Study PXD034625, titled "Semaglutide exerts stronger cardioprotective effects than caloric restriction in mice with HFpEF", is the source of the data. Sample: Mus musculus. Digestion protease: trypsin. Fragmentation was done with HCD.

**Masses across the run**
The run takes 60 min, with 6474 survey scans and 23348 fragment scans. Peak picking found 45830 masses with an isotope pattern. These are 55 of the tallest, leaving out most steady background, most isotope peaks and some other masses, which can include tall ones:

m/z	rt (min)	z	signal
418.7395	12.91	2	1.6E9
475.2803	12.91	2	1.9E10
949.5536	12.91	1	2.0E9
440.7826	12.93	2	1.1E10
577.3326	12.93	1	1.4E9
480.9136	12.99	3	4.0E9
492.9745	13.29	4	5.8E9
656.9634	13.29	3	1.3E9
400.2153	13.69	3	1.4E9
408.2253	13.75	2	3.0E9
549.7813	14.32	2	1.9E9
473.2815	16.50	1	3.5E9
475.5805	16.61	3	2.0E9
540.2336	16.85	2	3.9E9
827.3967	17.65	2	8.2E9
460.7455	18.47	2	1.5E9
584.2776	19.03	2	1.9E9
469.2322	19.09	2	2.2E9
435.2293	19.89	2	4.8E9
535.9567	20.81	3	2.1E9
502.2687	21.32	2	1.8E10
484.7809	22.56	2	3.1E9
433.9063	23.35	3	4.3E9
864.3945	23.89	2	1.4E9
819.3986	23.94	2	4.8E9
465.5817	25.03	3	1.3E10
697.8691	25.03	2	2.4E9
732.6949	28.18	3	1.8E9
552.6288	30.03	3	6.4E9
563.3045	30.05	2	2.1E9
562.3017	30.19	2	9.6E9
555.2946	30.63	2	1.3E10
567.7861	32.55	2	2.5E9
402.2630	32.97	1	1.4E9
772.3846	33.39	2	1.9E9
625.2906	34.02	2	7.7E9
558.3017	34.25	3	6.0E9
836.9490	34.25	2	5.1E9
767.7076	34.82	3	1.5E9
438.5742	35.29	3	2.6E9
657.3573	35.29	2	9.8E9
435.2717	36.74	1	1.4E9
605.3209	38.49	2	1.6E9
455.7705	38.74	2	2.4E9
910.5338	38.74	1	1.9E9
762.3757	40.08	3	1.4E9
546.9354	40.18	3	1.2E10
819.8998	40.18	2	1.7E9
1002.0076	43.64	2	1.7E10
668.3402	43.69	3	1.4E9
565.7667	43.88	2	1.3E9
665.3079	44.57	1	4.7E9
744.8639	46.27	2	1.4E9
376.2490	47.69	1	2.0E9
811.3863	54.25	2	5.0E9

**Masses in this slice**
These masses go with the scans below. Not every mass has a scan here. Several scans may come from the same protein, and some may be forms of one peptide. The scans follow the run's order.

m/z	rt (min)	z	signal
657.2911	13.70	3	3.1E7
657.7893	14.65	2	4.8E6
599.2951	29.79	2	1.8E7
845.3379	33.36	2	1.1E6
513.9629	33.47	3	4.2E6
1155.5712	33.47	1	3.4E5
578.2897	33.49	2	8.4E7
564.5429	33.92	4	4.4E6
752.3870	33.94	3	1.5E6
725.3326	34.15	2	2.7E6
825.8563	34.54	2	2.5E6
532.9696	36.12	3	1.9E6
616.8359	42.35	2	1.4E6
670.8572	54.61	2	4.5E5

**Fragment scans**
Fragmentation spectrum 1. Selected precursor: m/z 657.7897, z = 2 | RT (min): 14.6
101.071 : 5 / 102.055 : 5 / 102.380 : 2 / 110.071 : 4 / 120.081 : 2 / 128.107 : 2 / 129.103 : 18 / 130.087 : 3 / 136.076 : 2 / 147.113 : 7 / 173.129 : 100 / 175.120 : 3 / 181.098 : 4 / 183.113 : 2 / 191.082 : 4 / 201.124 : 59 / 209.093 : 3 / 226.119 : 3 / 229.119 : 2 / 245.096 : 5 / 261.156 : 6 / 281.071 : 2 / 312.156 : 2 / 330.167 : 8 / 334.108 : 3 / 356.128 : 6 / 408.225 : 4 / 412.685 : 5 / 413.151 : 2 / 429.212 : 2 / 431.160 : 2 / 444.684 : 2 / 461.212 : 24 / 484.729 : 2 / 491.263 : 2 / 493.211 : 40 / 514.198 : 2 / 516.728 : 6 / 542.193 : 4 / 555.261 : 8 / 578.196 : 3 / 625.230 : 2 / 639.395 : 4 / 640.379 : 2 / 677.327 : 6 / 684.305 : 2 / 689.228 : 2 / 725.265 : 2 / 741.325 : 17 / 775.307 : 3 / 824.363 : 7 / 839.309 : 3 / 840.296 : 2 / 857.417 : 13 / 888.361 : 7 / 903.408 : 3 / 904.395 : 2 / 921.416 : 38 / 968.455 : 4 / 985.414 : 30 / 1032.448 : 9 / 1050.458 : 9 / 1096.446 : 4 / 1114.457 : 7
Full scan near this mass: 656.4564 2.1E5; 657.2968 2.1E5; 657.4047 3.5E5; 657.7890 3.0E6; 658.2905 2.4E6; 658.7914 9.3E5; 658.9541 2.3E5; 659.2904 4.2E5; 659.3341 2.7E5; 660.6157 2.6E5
Peak assignments: imm(E) at 102.055 | imm(F) at 120.081 | y1-H2O at 129.103 | y1-NH3 at 130.087 | y1 at 147.113 | a2 at 173.129 | b2-H2O at 183.113 | b2 at 201.124 | int(VE) at 229.119 | int(PM[+15.9949]) at 245.096 | y2 at 261.156 | b3-H2O at 312.156 | b3 at 330.167 | int(M[+15.9949]GE) at 334.108 | y3 at 408.225 | y7-CH4SO^2 at 412.685 | int(EPM[+15.9949]G) at 431.160 | y7^2 at 444.684 | y8-CH4SO^2 at 461.212 | y4-CH4SO at 491.263 | y8^2 at 493.211 | y4 at 555.261 | int(PM[+15.9949]GEM[+15.9949]) at 578.196 | y6-CH4SO at 677.327 | y5 at 684.305 | int(PM[+15.9949]GEM[+15.9949]F) at 725.265 | y6 at 741.325 | y7-CH4SO at 824.363 | y7 at 888.361 | y8-CH4SO at 921.416 | y8 at 985.414 | y9-CH4SO at 1050.458 | y9-H2O at 1096.446 | y9 at 1114.457
Peptide: TVEPM[+15.9949]GEM[+15.9949]FNK, secure

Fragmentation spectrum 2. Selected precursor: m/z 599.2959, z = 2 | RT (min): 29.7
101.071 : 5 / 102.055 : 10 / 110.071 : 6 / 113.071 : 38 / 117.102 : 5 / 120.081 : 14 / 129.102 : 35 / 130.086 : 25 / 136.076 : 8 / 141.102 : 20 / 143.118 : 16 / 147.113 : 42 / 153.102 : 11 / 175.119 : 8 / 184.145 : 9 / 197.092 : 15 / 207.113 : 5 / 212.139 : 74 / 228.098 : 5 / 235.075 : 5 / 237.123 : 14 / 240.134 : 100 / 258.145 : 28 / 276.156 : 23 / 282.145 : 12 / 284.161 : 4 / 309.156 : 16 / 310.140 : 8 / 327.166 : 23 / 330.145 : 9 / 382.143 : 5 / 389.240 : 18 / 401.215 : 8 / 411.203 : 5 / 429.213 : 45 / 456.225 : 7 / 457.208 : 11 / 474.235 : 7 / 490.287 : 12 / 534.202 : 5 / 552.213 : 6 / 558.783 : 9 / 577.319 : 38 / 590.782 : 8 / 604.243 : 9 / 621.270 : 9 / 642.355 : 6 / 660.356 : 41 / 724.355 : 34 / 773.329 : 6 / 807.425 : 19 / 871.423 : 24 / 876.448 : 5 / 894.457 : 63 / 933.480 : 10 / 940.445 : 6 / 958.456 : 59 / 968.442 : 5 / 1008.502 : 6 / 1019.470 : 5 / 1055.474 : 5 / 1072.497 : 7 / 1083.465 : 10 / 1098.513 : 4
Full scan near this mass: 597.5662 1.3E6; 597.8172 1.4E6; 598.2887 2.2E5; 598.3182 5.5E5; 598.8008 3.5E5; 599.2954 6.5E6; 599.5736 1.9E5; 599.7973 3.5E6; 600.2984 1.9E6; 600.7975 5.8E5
Peak assignments: imm(E) at 102.055 | imm(F) at 120.081 | y1-H2O at 129.102 | y1-NH3 at 130.086 | y1 at 147.113 | a2 at 212.139 | int(M[+15.9949]S) at 235.075 | b2 at 240.134 | y2-H2O at 258.145 | y2 at 276.156 | b3-H2O at 309.156 | b3-NH3 at 310.140 | b3 at 327.166 | int(SFM[+15.9949]) at 382.143 | y3 at 389.240 | b4-H2O at 456.225 | b4-NH3 at 457.208 | b4 at 474.235 | y4 at 490.287 | y5 at 577.319 | parent-NH3^2 at 590.782 | b5-NH3 at 604.243 | b5 at 621.270 | y6-CH4SO at 660.356 | y6 at 724.355 | y7-CH4SO at 807.425 | y7 at 871.423 | y8-CH4SO at 894.457 | y8-H2O at 940.445 | y8 at 958.456 | y9-CH4SO at 1008.502 | y9-NH3 at 1055.474 | y9 at 1072.497
Peptide: [+26.0157]-VNSFM[+15.9949]STLEK, probable

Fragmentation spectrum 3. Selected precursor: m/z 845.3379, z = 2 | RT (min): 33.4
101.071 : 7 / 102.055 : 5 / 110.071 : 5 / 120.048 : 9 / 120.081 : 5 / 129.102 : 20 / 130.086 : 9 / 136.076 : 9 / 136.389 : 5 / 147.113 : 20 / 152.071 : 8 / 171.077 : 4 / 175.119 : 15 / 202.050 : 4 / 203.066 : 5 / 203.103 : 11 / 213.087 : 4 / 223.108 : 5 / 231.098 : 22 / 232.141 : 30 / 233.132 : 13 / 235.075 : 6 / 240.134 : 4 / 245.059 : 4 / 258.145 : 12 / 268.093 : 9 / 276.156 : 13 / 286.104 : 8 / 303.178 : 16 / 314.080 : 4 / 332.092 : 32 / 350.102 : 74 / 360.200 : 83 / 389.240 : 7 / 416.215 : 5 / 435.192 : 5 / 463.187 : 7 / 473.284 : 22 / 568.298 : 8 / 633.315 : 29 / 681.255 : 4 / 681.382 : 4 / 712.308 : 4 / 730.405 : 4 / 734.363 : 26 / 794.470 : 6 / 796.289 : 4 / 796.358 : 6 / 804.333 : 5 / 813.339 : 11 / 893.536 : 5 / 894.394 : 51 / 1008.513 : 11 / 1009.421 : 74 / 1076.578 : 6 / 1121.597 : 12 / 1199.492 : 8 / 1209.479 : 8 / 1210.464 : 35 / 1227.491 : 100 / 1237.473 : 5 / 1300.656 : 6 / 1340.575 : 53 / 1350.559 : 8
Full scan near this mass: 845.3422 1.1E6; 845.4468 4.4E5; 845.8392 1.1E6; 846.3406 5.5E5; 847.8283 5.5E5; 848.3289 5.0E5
Peak assignments: y1 at 175.119 | b2 at 203.066 | y2 at 232.141 | int(SM[+15.9949]) at 235.075 | b3-CH4SO at 286.104 | y3 at 303.178 | b3-H2O at 332.092 | b3 at 350.102 | y4 at 360.200 | a4 at 435.192 | b4 at 463.187 | y5 at 473.284 | y6 at 633.315 | b5 at 681.255 | y7 at 734.363 | b6 at 796.289 | parent-CH4SO^2 at 813.339 | y8 at 894.394 | y9 at 1009.421 | y10-H2O at 1209.479 | y10-NH3 at 1210.464 | y10 at 1227.491 | y11 at 1340.575
Peptide: DSM[+15.9949]IW[+31.9898]DC[+57.0215]TC[+57.0215]IGAGR, probable

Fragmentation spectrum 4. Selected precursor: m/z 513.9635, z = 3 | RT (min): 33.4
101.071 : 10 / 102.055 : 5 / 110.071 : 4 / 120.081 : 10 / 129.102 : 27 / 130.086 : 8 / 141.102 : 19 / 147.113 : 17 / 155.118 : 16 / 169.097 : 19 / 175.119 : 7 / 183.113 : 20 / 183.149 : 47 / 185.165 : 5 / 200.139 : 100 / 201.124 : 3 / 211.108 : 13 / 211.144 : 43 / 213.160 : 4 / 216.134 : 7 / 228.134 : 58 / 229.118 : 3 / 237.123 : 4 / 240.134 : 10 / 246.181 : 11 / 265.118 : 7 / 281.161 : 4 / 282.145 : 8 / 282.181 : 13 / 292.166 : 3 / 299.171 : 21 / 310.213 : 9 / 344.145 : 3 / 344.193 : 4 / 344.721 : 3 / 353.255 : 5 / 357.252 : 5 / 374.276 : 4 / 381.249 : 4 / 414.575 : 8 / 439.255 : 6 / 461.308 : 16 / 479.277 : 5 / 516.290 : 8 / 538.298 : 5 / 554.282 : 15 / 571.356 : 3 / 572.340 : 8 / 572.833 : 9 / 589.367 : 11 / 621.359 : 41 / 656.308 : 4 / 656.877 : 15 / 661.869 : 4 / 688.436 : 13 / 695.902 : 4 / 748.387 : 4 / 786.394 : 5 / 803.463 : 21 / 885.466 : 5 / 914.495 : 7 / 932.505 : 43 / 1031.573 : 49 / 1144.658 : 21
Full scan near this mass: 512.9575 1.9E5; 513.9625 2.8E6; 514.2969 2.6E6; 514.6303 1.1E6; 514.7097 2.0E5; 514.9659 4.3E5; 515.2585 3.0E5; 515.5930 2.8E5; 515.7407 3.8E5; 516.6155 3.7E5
Peak assignments: imm(Q) at 101.071 | imm(E) at 102.055 | y1-H2O at 129.102 | y1-NH3 at 130.086 | int(AP-CO) at 141.102 | y1 at 147.113 | int(AP) at 169.097 | int(PL-CO) at 183.149 | int(LV-CO) at 185.165 | a2 at 200.139 | int(VE-CO) at 201.124 | b2-NH3 at 211.108 | int(PL) at 211.144 | int(LV) at 213.160 | int(SK) at 216.134 | b2 at 228.134 | int(VE) at 229.118 | y2 at 246.181 | b3-H2O at 281.161 | b3-NH3 at 282.145 | int(LAP) at 282.181 | b3 at 299.171 | int(PLV) at 310.213 | int(VED) at 344.145 | int(QSK) at 344.193 | y6^2 at 344.721 | y3-NH3 at 357.252 | y3 at 374.276 | int(APLV) at 381.249 | y11^3 at 414.575 | int(PLVE) at 439.255 | y4 at 461.308 | y9^2 at 516.290 | int(PLVED) at 554.282 | y5-H2O at 571.356 | y5-NH3 at 572.340 | y10^2 at 572.833 | y5 at 589.367 | y11^2 at 621.359 | y12^2 at 656.877 | y6 at 688.436 | y7 at 803.463 | y8-H2O at 914.495 | y8 at 932.505 | y9 at 1031.573 | y10 at 1144.658
Peptide: NLAPLVEDVQSKVK, secure

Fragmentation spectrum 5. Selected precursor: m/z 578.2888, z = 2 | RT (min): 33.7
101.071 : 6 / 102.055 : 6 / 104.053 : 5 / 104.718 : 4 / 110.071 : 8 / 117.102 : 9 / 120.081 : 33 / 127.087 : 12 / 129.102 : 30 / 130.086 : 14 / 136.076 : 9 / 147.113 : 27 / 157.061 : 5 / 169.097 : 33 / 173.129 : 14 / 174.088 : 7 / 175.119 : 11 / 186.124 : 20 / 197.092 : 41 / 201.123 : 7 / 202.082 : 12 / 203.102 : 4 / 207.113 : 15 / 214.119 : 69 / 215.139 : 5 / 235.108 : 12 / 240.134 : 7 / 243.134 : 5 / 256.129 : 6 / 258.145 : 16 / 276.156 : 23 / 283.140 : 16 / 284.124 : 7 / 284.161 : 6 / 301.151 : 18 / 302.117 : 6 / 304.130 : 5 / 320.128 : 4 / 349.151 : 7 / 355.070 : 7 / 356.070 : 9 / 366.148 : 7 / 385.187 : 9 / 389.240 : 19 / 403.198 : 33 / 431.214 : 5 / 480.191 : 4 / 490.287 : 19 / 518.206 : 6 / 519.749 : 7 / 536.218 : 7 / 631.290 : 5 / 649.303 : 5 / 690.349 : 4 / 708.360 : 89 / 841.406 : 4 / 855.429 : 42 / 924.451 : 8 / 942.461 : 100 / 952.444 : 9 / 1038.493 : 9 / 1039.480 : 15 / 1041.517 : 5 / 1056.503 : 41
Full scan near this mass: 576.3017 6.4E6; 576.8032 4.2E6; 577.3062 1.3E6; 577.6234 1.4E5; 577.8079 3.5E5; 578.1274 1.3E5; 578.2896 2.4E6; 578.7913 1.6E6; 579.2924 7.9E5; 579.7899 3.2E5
Relative to scan 2, the neutral mass is about 42.01 Da lighter. Shared peaks include that scan's y1, y2, y3 and y4.
Peak assignments: imm(E) at 102.055 | imm(M) at 104.053 | imm(F) at 120.081 | y1-H2O at 129.102 | y1-NH3 at 130.086 | y1 at 147.113 | int(NS-CO) at 174.088 | a2 at 186.124 | b2-NH3 at 197.092 | int(NS) at 202.082 | int(SF-CO) at 207.113 | b2 at 214.119 | int(TL) at 215.139 | int(SF) at 235.108 | int(LE) at 243.134 | y2-H2O at 258.145 | y2 at 276.156 | b3-H2O at 283.140 | b3-NH3 at 284.124 | b3 at 301.151 | int(MST-H2O) at 302.117 | int(MST) at 320.128 | int(NSF) at 349.151 | int(SFM) at 366.148 | y3 at 389.240 | int(STLE) at 431.214 | int(NSFM) at 480.191 | y4 at 490.287 | y9-H2O^2 at 519.749 | y6-H2O at 690.349 | y6 at 708.360 | y7 at 855.429 | y8-H2O at 924.451 | y8 at 942.461 | y9-H2O at 1038.493 | y9-NH3 at 1039.480 | y9 at 1056.503
Peptide: VNSFMSTLEK, secure

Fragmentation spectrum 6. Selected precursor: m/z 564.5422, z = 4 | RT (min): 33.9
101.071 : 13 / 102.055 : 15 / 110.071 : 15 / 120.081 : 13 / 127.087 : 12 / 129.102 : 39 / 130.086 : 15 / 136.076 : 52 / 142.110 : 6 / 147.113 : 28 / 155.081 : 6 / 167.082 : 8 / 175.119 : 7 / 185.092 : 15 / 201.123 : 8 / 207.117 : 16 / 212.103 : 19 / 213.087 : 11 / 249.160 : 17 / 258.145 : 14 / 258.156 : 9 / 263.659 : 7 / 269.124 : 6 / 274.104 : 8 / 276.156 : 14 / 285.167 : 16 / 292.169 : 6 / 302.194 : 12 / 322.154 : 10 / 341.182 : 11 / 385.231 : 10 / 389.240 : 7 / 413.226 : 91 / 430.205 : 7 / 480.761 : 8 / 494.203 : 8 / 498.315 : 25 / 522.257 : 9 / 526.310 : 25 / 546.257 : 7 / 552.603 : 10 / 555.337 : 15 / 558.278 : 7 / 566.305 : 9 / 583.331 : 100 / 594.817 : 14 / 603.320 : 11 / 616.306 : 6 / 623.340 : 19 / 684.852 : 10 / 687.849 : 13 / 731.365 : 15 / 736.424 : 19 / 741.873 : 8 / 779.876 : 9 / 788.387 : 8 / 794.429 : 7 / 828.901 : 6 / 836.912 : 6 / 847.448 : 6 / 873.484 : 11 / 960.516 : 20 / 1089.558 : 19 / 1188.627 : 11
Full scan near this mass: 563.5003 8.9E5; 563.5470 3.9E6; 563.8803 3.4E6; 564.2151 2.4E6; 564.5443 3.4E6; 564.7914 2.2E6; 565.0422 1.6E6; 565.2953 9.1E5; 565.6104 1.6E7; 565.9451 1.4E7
Peak assignments: imm(Q) at 101.071 | imm(E) at 102.055 | imm(H) at 110.071 | imm(F) at 120.081 | int(GP-CO) at 127.087 | y1-H2O at 129.102 | y1-NH3 at 130.086 | y1 at 147.113 | int(GP) at 155.081 | int(LS) at 201.123 | b3^2 at 207.117 | int(PN) at 212.103 | y2-H2O at 258.145 | b4^2 at 263.659 | int(GPN) at 269.124 | int(SGE) at 274.104 | y2 at 276.156 | b2 at 285.167 | b5^2 at 292.169 | a3 at 385.231 | y3 at 389.240 | b3 at 413.226 | y8^2 at 480.761 | a4 at 498.315 | b4 at 526.310 | a5 at 555.337 | y15^3 at 558.278 | b5-NH3 at 566.305 | b5 at 583.331 | y10^2 at 594.817 | y5 at 623.340 | y12^2 at 687.849 | y13^2 at 731.365 | y6 at 736.424 | y14-NH3^2 at 779.876 | y14^2 at 788.387 | b7 at 794.429 | y15^2 at 836.912 | y7 at 873.484 | y8 at 960.516 | y9 at 1089.558 | y10 at 1188.627
Peptide: RQQLGPNSGEVESHLSFLEK, secure

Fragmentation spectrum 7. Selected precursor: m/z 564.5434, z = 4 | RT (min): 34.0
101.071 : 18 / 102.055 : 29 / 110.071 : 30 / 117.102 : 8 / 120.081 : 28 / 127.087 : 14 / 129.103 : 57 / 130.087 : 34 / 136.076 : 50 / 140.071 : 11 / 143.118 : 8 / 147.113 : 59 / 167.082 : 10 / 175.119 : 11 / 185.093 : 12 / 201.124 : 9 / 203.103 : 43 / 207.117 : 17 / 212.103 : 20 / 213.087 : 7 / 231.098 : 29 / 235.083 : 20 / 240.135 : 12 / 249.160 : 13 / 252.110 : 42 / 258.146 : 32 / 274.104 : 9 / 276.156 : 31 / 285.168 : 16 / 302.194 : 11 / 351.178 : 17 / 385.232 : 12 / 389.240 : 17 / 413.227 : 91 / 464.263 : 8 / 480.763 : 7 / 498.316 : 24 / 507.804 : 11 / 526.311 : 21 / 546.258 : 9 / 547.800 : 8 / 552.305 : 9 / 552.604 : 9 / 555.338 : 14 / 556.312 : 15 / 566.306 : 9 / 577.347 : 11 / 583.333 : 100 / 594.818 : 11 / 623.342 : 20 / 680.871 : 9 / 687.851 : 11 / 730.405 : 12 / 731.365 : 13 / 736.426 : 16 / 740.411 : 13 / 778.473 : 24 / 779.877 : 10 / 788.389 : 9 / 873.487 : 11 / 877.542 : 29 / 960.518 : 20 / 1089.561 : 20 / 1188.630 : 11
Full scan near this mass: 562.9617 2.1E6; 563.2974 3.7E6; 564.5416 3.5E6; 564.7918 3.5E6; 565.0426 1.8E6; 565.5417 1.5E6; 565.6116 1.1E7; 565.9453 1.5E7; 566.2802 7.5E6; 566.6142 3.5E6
Same precursor as scan 6 and at about the same time. The peaks in common include scan 6's y8, y8^2, y9, y10, y10^2, y12^2, y13^2 and y14^2.
Peak assignments: imm(Q) at 101.071 | imm(E) at 102.055 | imm(H) at 110.071 | imm(F) at 120.081 | y1-H2O at 129.103 | y1-NH3 at 130.087 | y1 at 147.113 | int(LS) at 201.124 | b3^2 at 207.117 | int(PN) at 212.103 | y2-H2O at 258.146 | int(SGE) at 274.104 | y2 at 276.156 | b2 at 285.168 | a3 at 385.232 | y3 at 389.240 | b3 at 413.227 | y8^2 at 480.763 | a4 at 498.316 | b4 at 526.311 | a5 at 555.338 | b5-NH3 at 566.306 | b5 at 583.333 | y10^2 at 594.818 | y5 at 623.342 | y12^2 at 687.851 | y13^2 at 731.365 | y6 at 736.426 | y14-NH3^2 at 779.877 | y14^2 at 788.389 | y7 at 873.487 | y8 at 960.518 | y9 at 1089.561 | y10 at 1188.630
Peptide: RQQLGPNSGEVESHLSFLEK, secure

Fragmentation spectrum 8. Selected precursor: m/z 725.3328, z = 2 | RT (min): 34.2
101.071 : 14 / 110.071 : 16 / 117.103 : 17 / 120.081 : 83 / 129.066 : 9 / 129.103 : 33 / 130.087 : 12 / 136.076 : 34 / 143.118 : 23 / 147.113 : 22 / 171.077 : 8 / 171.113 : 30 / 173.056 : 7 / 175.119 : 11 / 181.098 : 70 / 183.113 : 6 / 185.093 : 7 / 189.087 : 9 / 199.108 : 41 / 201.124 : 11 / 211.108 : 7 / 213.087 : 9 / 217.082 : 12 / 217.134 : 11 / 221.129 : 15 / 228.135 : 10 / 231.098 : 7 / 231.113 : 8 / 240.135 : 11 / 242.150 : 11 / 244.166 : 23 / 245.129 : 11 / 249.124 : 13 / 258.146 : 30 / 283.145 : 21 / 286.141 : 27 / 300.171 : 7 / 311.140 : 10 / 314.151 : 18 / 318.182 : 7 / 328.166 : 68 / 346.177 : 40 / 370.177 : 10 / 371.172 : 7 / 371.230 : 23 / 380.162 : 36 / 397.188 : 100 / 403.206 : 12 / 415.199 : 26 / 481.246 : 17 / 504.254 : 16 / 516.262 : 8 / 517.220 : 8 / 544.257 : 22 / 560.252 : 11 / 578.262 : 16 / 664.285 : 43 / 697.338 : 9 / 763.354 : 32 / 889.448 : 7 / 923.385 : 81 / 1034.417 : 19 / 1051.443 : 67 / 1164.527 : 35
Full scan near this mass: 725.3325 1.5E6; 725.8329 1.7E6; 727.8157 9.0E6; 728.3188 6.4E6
Peak assignments: imm(Q) at 101.071 | b2 at 173.056 | y1 at 175.119 | a3 at 258.146 | b3 at 286.141 | y4 at 403.206 | y5 at 504.254 | y9-H2O^2 at 517.220 | y6 at 664.285 | y7 at 763.354 | y8 at 923.385 | y9-NH3 at 1034.417 | y9 at 1051.443 | y10 at 1164.527
Peptide: GN[+0.9840]LLQC[+57.0215]VC[+57.0215]TGNGR, secure

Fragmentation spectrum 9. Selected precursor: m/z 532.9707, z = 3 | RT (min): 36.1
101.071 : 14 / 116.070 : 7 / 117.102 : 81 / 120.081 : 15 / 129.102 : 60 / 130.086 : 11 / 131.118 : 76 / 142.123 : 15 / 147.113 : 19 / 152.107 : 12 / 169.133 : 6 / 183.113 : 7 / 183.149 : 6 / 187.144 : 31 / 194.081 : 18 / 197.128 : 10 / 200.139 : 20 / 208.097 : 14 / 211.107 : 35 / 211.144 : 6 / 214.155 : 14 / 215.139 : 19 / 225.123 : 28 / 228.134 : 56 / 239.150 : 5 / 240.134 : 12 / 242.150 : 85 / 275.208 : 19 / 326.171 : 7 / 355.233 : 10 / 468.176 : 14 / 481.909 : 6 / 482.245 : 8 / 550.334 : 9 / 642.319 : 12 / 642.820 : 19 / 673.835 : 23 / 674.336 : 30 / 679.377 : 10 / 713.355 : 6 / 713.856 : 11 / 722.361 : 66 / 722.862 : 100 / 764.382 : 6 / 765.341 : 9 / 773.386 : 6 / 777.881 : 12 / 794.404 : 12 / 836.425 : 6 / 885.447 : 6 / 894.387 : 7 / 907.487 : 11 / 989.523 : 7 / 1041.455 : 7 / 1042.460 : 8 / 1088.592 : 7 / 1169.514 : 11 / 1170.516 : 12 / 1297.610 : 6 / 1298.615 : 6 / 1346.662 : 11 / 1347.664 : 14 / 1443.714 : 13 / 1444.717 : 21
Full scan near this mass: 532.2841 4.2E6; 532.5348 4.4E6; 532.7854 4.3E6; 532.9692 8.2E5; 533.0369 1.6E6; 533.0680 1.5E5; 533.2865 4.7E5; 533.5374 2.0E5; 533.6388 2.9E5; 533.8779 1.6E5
Peak assignments: imm(Q) at 101.071 | y1-H2O at 129.102 | y1-NH3 at 130.086 | y1 at 147.113 | a2 at 200.139 | b2-NH3 at 211.107 | b2 at 228.134 | y8 at 989.523 | y9 at 1088.592
Peptide: NLAPLVEDVQSK[+57.0215]VK, outside chance; else NLAPLVE[+57.0215]DVQSKVK, outside chance
The peaks do not settle the modification site.

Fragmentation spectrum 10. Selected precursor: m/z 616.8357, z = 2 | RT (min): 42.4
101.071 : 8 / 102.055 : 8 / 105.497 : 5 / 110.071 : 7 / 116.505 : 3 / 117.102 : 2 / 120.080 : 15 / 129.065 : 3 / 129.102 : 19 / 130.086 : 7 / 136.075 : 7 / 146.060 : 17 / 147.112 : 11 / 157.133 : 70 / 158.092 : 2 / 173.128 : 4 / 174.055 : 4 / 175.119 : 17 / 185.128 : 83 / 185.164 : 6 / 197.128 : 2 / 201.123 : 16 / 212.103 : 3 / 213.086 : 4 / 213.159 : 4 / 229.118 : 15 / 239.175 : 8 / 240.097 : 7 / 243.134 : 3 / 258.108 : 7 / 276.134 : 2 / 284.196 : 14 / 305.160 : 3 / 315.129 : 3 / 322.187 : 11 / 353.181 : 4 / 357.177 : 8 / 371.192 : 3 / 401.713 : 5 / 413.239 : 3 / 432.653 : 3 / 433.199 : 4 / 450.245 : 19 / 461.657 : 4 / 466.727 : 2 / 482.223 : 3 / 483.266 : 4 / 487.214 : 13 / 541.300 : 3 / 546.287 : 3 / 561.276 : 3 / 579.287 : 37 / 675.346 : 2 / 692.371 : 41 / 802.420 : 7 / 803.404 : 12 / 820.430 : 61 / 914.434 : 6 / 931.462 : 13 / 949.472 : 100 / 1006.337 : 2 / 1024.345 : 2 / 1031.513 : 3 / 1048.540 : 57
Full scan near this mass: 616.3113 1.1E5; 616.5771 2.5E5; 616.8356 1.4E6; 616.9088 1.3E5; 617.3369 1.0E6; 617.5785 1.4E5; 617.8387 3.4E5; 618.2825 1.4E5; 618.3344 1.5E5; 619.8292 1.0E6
Peak assignments: imm(Q) at 101.071 | imm(E) at 102.055 | imm(F) at 120.080 | a2 at 157.133 | y1-NH3 at 158.092 | y1 at 175.119 | b2 at 185.128 | int(LV-CO) at 185.164 | int(VQ[+0.9840]-CO) at 201.123 | int(LV) at 213.159 | int(VQ[+0.9840]) at 229.118 | int(LE) at 243.134 | int(Q[+0.9840]Q) at 258.108 | int(QF) at 276.134 | b3 at 284.196 | y2-NH3 at 305.160 | y2 at 322.187 | int(VQ[+0.9840]Q) at 357.177 | int(Q[+0.9840]QL) at 371.192 | y6-H2O^2 at 401.713 | b4 at 413.239 | y3 at 450.245 | y7-NH3^2 at 466.727 | b5 at 541.300 | y4-H2O at 561.276 | y4 at 579.287 | y5-NH3 at 675.346 | y5 at 692.371 | y6-H2O at 802.420 | y6-NH3 at 803.404 | y6 at 820.430 | y7-H2O at 931.462 | y7 at 949.472 | y8-NH3 at 1031.513 | y8 at 1048.540
Peptide: ALVQ[+0.9840]QLEQFR, secure

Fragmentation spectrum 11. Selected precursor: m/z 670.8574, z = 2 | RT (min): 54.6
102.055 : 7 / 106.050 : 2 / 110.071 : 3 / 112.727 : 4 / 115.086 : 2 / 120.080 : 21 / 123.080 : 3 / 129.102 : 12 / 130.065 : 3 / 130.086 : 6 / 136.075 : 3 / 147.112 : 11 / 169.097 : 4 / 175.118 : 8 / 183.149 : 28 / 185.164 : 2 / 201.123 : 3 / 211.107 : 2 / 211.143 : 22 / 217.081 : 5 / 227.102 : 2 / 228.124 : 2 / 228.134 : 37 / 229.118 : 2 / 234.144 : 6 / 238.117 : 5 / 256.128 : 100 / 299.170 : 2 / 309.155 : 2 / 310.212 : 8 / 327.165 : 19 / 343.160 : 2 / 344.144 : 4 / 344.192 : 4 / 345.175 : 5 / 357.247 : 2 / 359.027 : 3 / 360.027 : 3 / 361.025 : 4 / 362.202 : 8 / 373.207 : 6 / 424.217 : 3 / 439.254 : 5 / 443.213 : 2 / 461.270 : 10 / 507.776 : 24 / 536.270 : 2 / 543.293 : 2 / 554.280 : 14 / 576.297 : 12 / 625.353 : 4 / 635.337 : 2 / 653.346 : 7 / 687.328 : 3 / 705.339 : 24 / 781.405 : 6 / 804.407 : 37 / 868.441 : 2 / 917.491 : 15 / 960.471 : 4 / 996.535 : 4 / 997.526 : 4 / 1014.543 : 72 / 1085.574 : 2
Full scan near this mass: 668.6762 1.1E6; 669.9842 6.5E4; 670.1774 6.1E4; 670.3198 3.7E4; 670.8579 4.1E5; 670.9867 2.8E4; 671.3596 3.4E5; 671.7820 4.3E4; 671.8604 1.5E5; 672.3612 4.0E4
Peak assignments: imm(E) at 102.055 | y1-H2O at 129.102 | y1-NH3 at 130.086 | y1 at 147.112 | int(AP) at 169.097 | int(PL-CO) at 183.149 | int(VE-CO) at 201.123 | int(VE-H2O) at 211.107 | int(PL) at 211.143 | a2 at 228.134 | int(VE) at 229.118 | y2 at 234.144 | b2-H2O at 238.117 | b2 at 256.128 | a3 at 299.170 | b3-H2O at 309.155 | int(PLV) at 310.212 | b3 at 327.165 | int(DVQ) at 343.160 | int(VED) at 344.144 | y3-H2O at 344.192 | y3-NH3 at 345.175 | y3 at 362.202 | b4 at 424.217 | int(PLVE) at 439.254 | int(VEDV) at 443.213 | y4 at 461.270 | y9^2 at 507.776 | y10^2 at 543.293 | int(PLVED) at 554.280 | y5 at 576.297 | int(PLVEDV) at 653.346 | y6-H2O at 687.328 | y6 at 705.339 | y7 at 804.407 | y8 at 917.491 | y9-H2O at 996.535 | y9-NH3 at 997.526 | y9 at 1014.543 | y10 at 1085.574
Peptide: [+27.9949]-NLAPLVEDVQSK, probable

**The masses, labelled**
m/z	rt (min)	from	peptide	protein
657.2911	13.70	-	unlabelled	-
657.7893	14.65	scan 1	TVEPM[+15.9949]GEM[+15.9949]FNK	Apoa4
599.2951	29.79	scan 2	[+26.0157]-VNSFM[+15.9949]STLEK	Apoa4
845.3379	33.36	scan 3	DSM[+15.9949]IW[+31.9898]DC[+57.0215]TC[+57.0215]IGAGR	Fn1
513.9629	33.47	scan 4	NLAPLVEDVQSKVK	Apoa4
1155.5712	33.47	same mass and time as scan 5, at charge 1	VNSFMSTLEK	Apoa4
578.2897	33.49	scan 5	VNSFMSTLEK	Apoa4
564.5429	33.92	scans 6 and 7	RQQLGPNSGEVESHLSFLEK	Apoa4
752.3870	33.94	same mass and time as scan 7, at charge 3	RQQLGPNSGEVESHLSFLEK	Apoa4
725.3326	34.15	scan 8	GN[+0.9840]LLQC[+57.0215]VC[+57.0215]TGNGR	Fn1
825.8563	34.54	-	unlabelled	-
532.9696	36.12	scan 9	NLAPLVEDVQSK[+57.0215]VK (only a guess)	Apoa4, if the peptide is right
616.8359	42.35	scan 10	ALVQ[+0.9840]QLEQFR	Apoa4
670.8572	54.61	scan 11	[+27.9949]-NLAPLVEDVQSK	Apoa4

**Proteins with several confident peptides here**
- Scans 1, 2, 4, 5, 6, 7, 10 and 11: 6 peptides of Apolipoprotein A-IV (Apoa4, P06728). These scans cover residues 266-279, 306-345 and 351-360 of its 395 residues. Scan 9 may belong here too.
- Scans 3 and 8: 2 peptides of Fibronectin (Fn1, P11276). These scans cover residues 118-131 and 254-266 of its 2477 residues.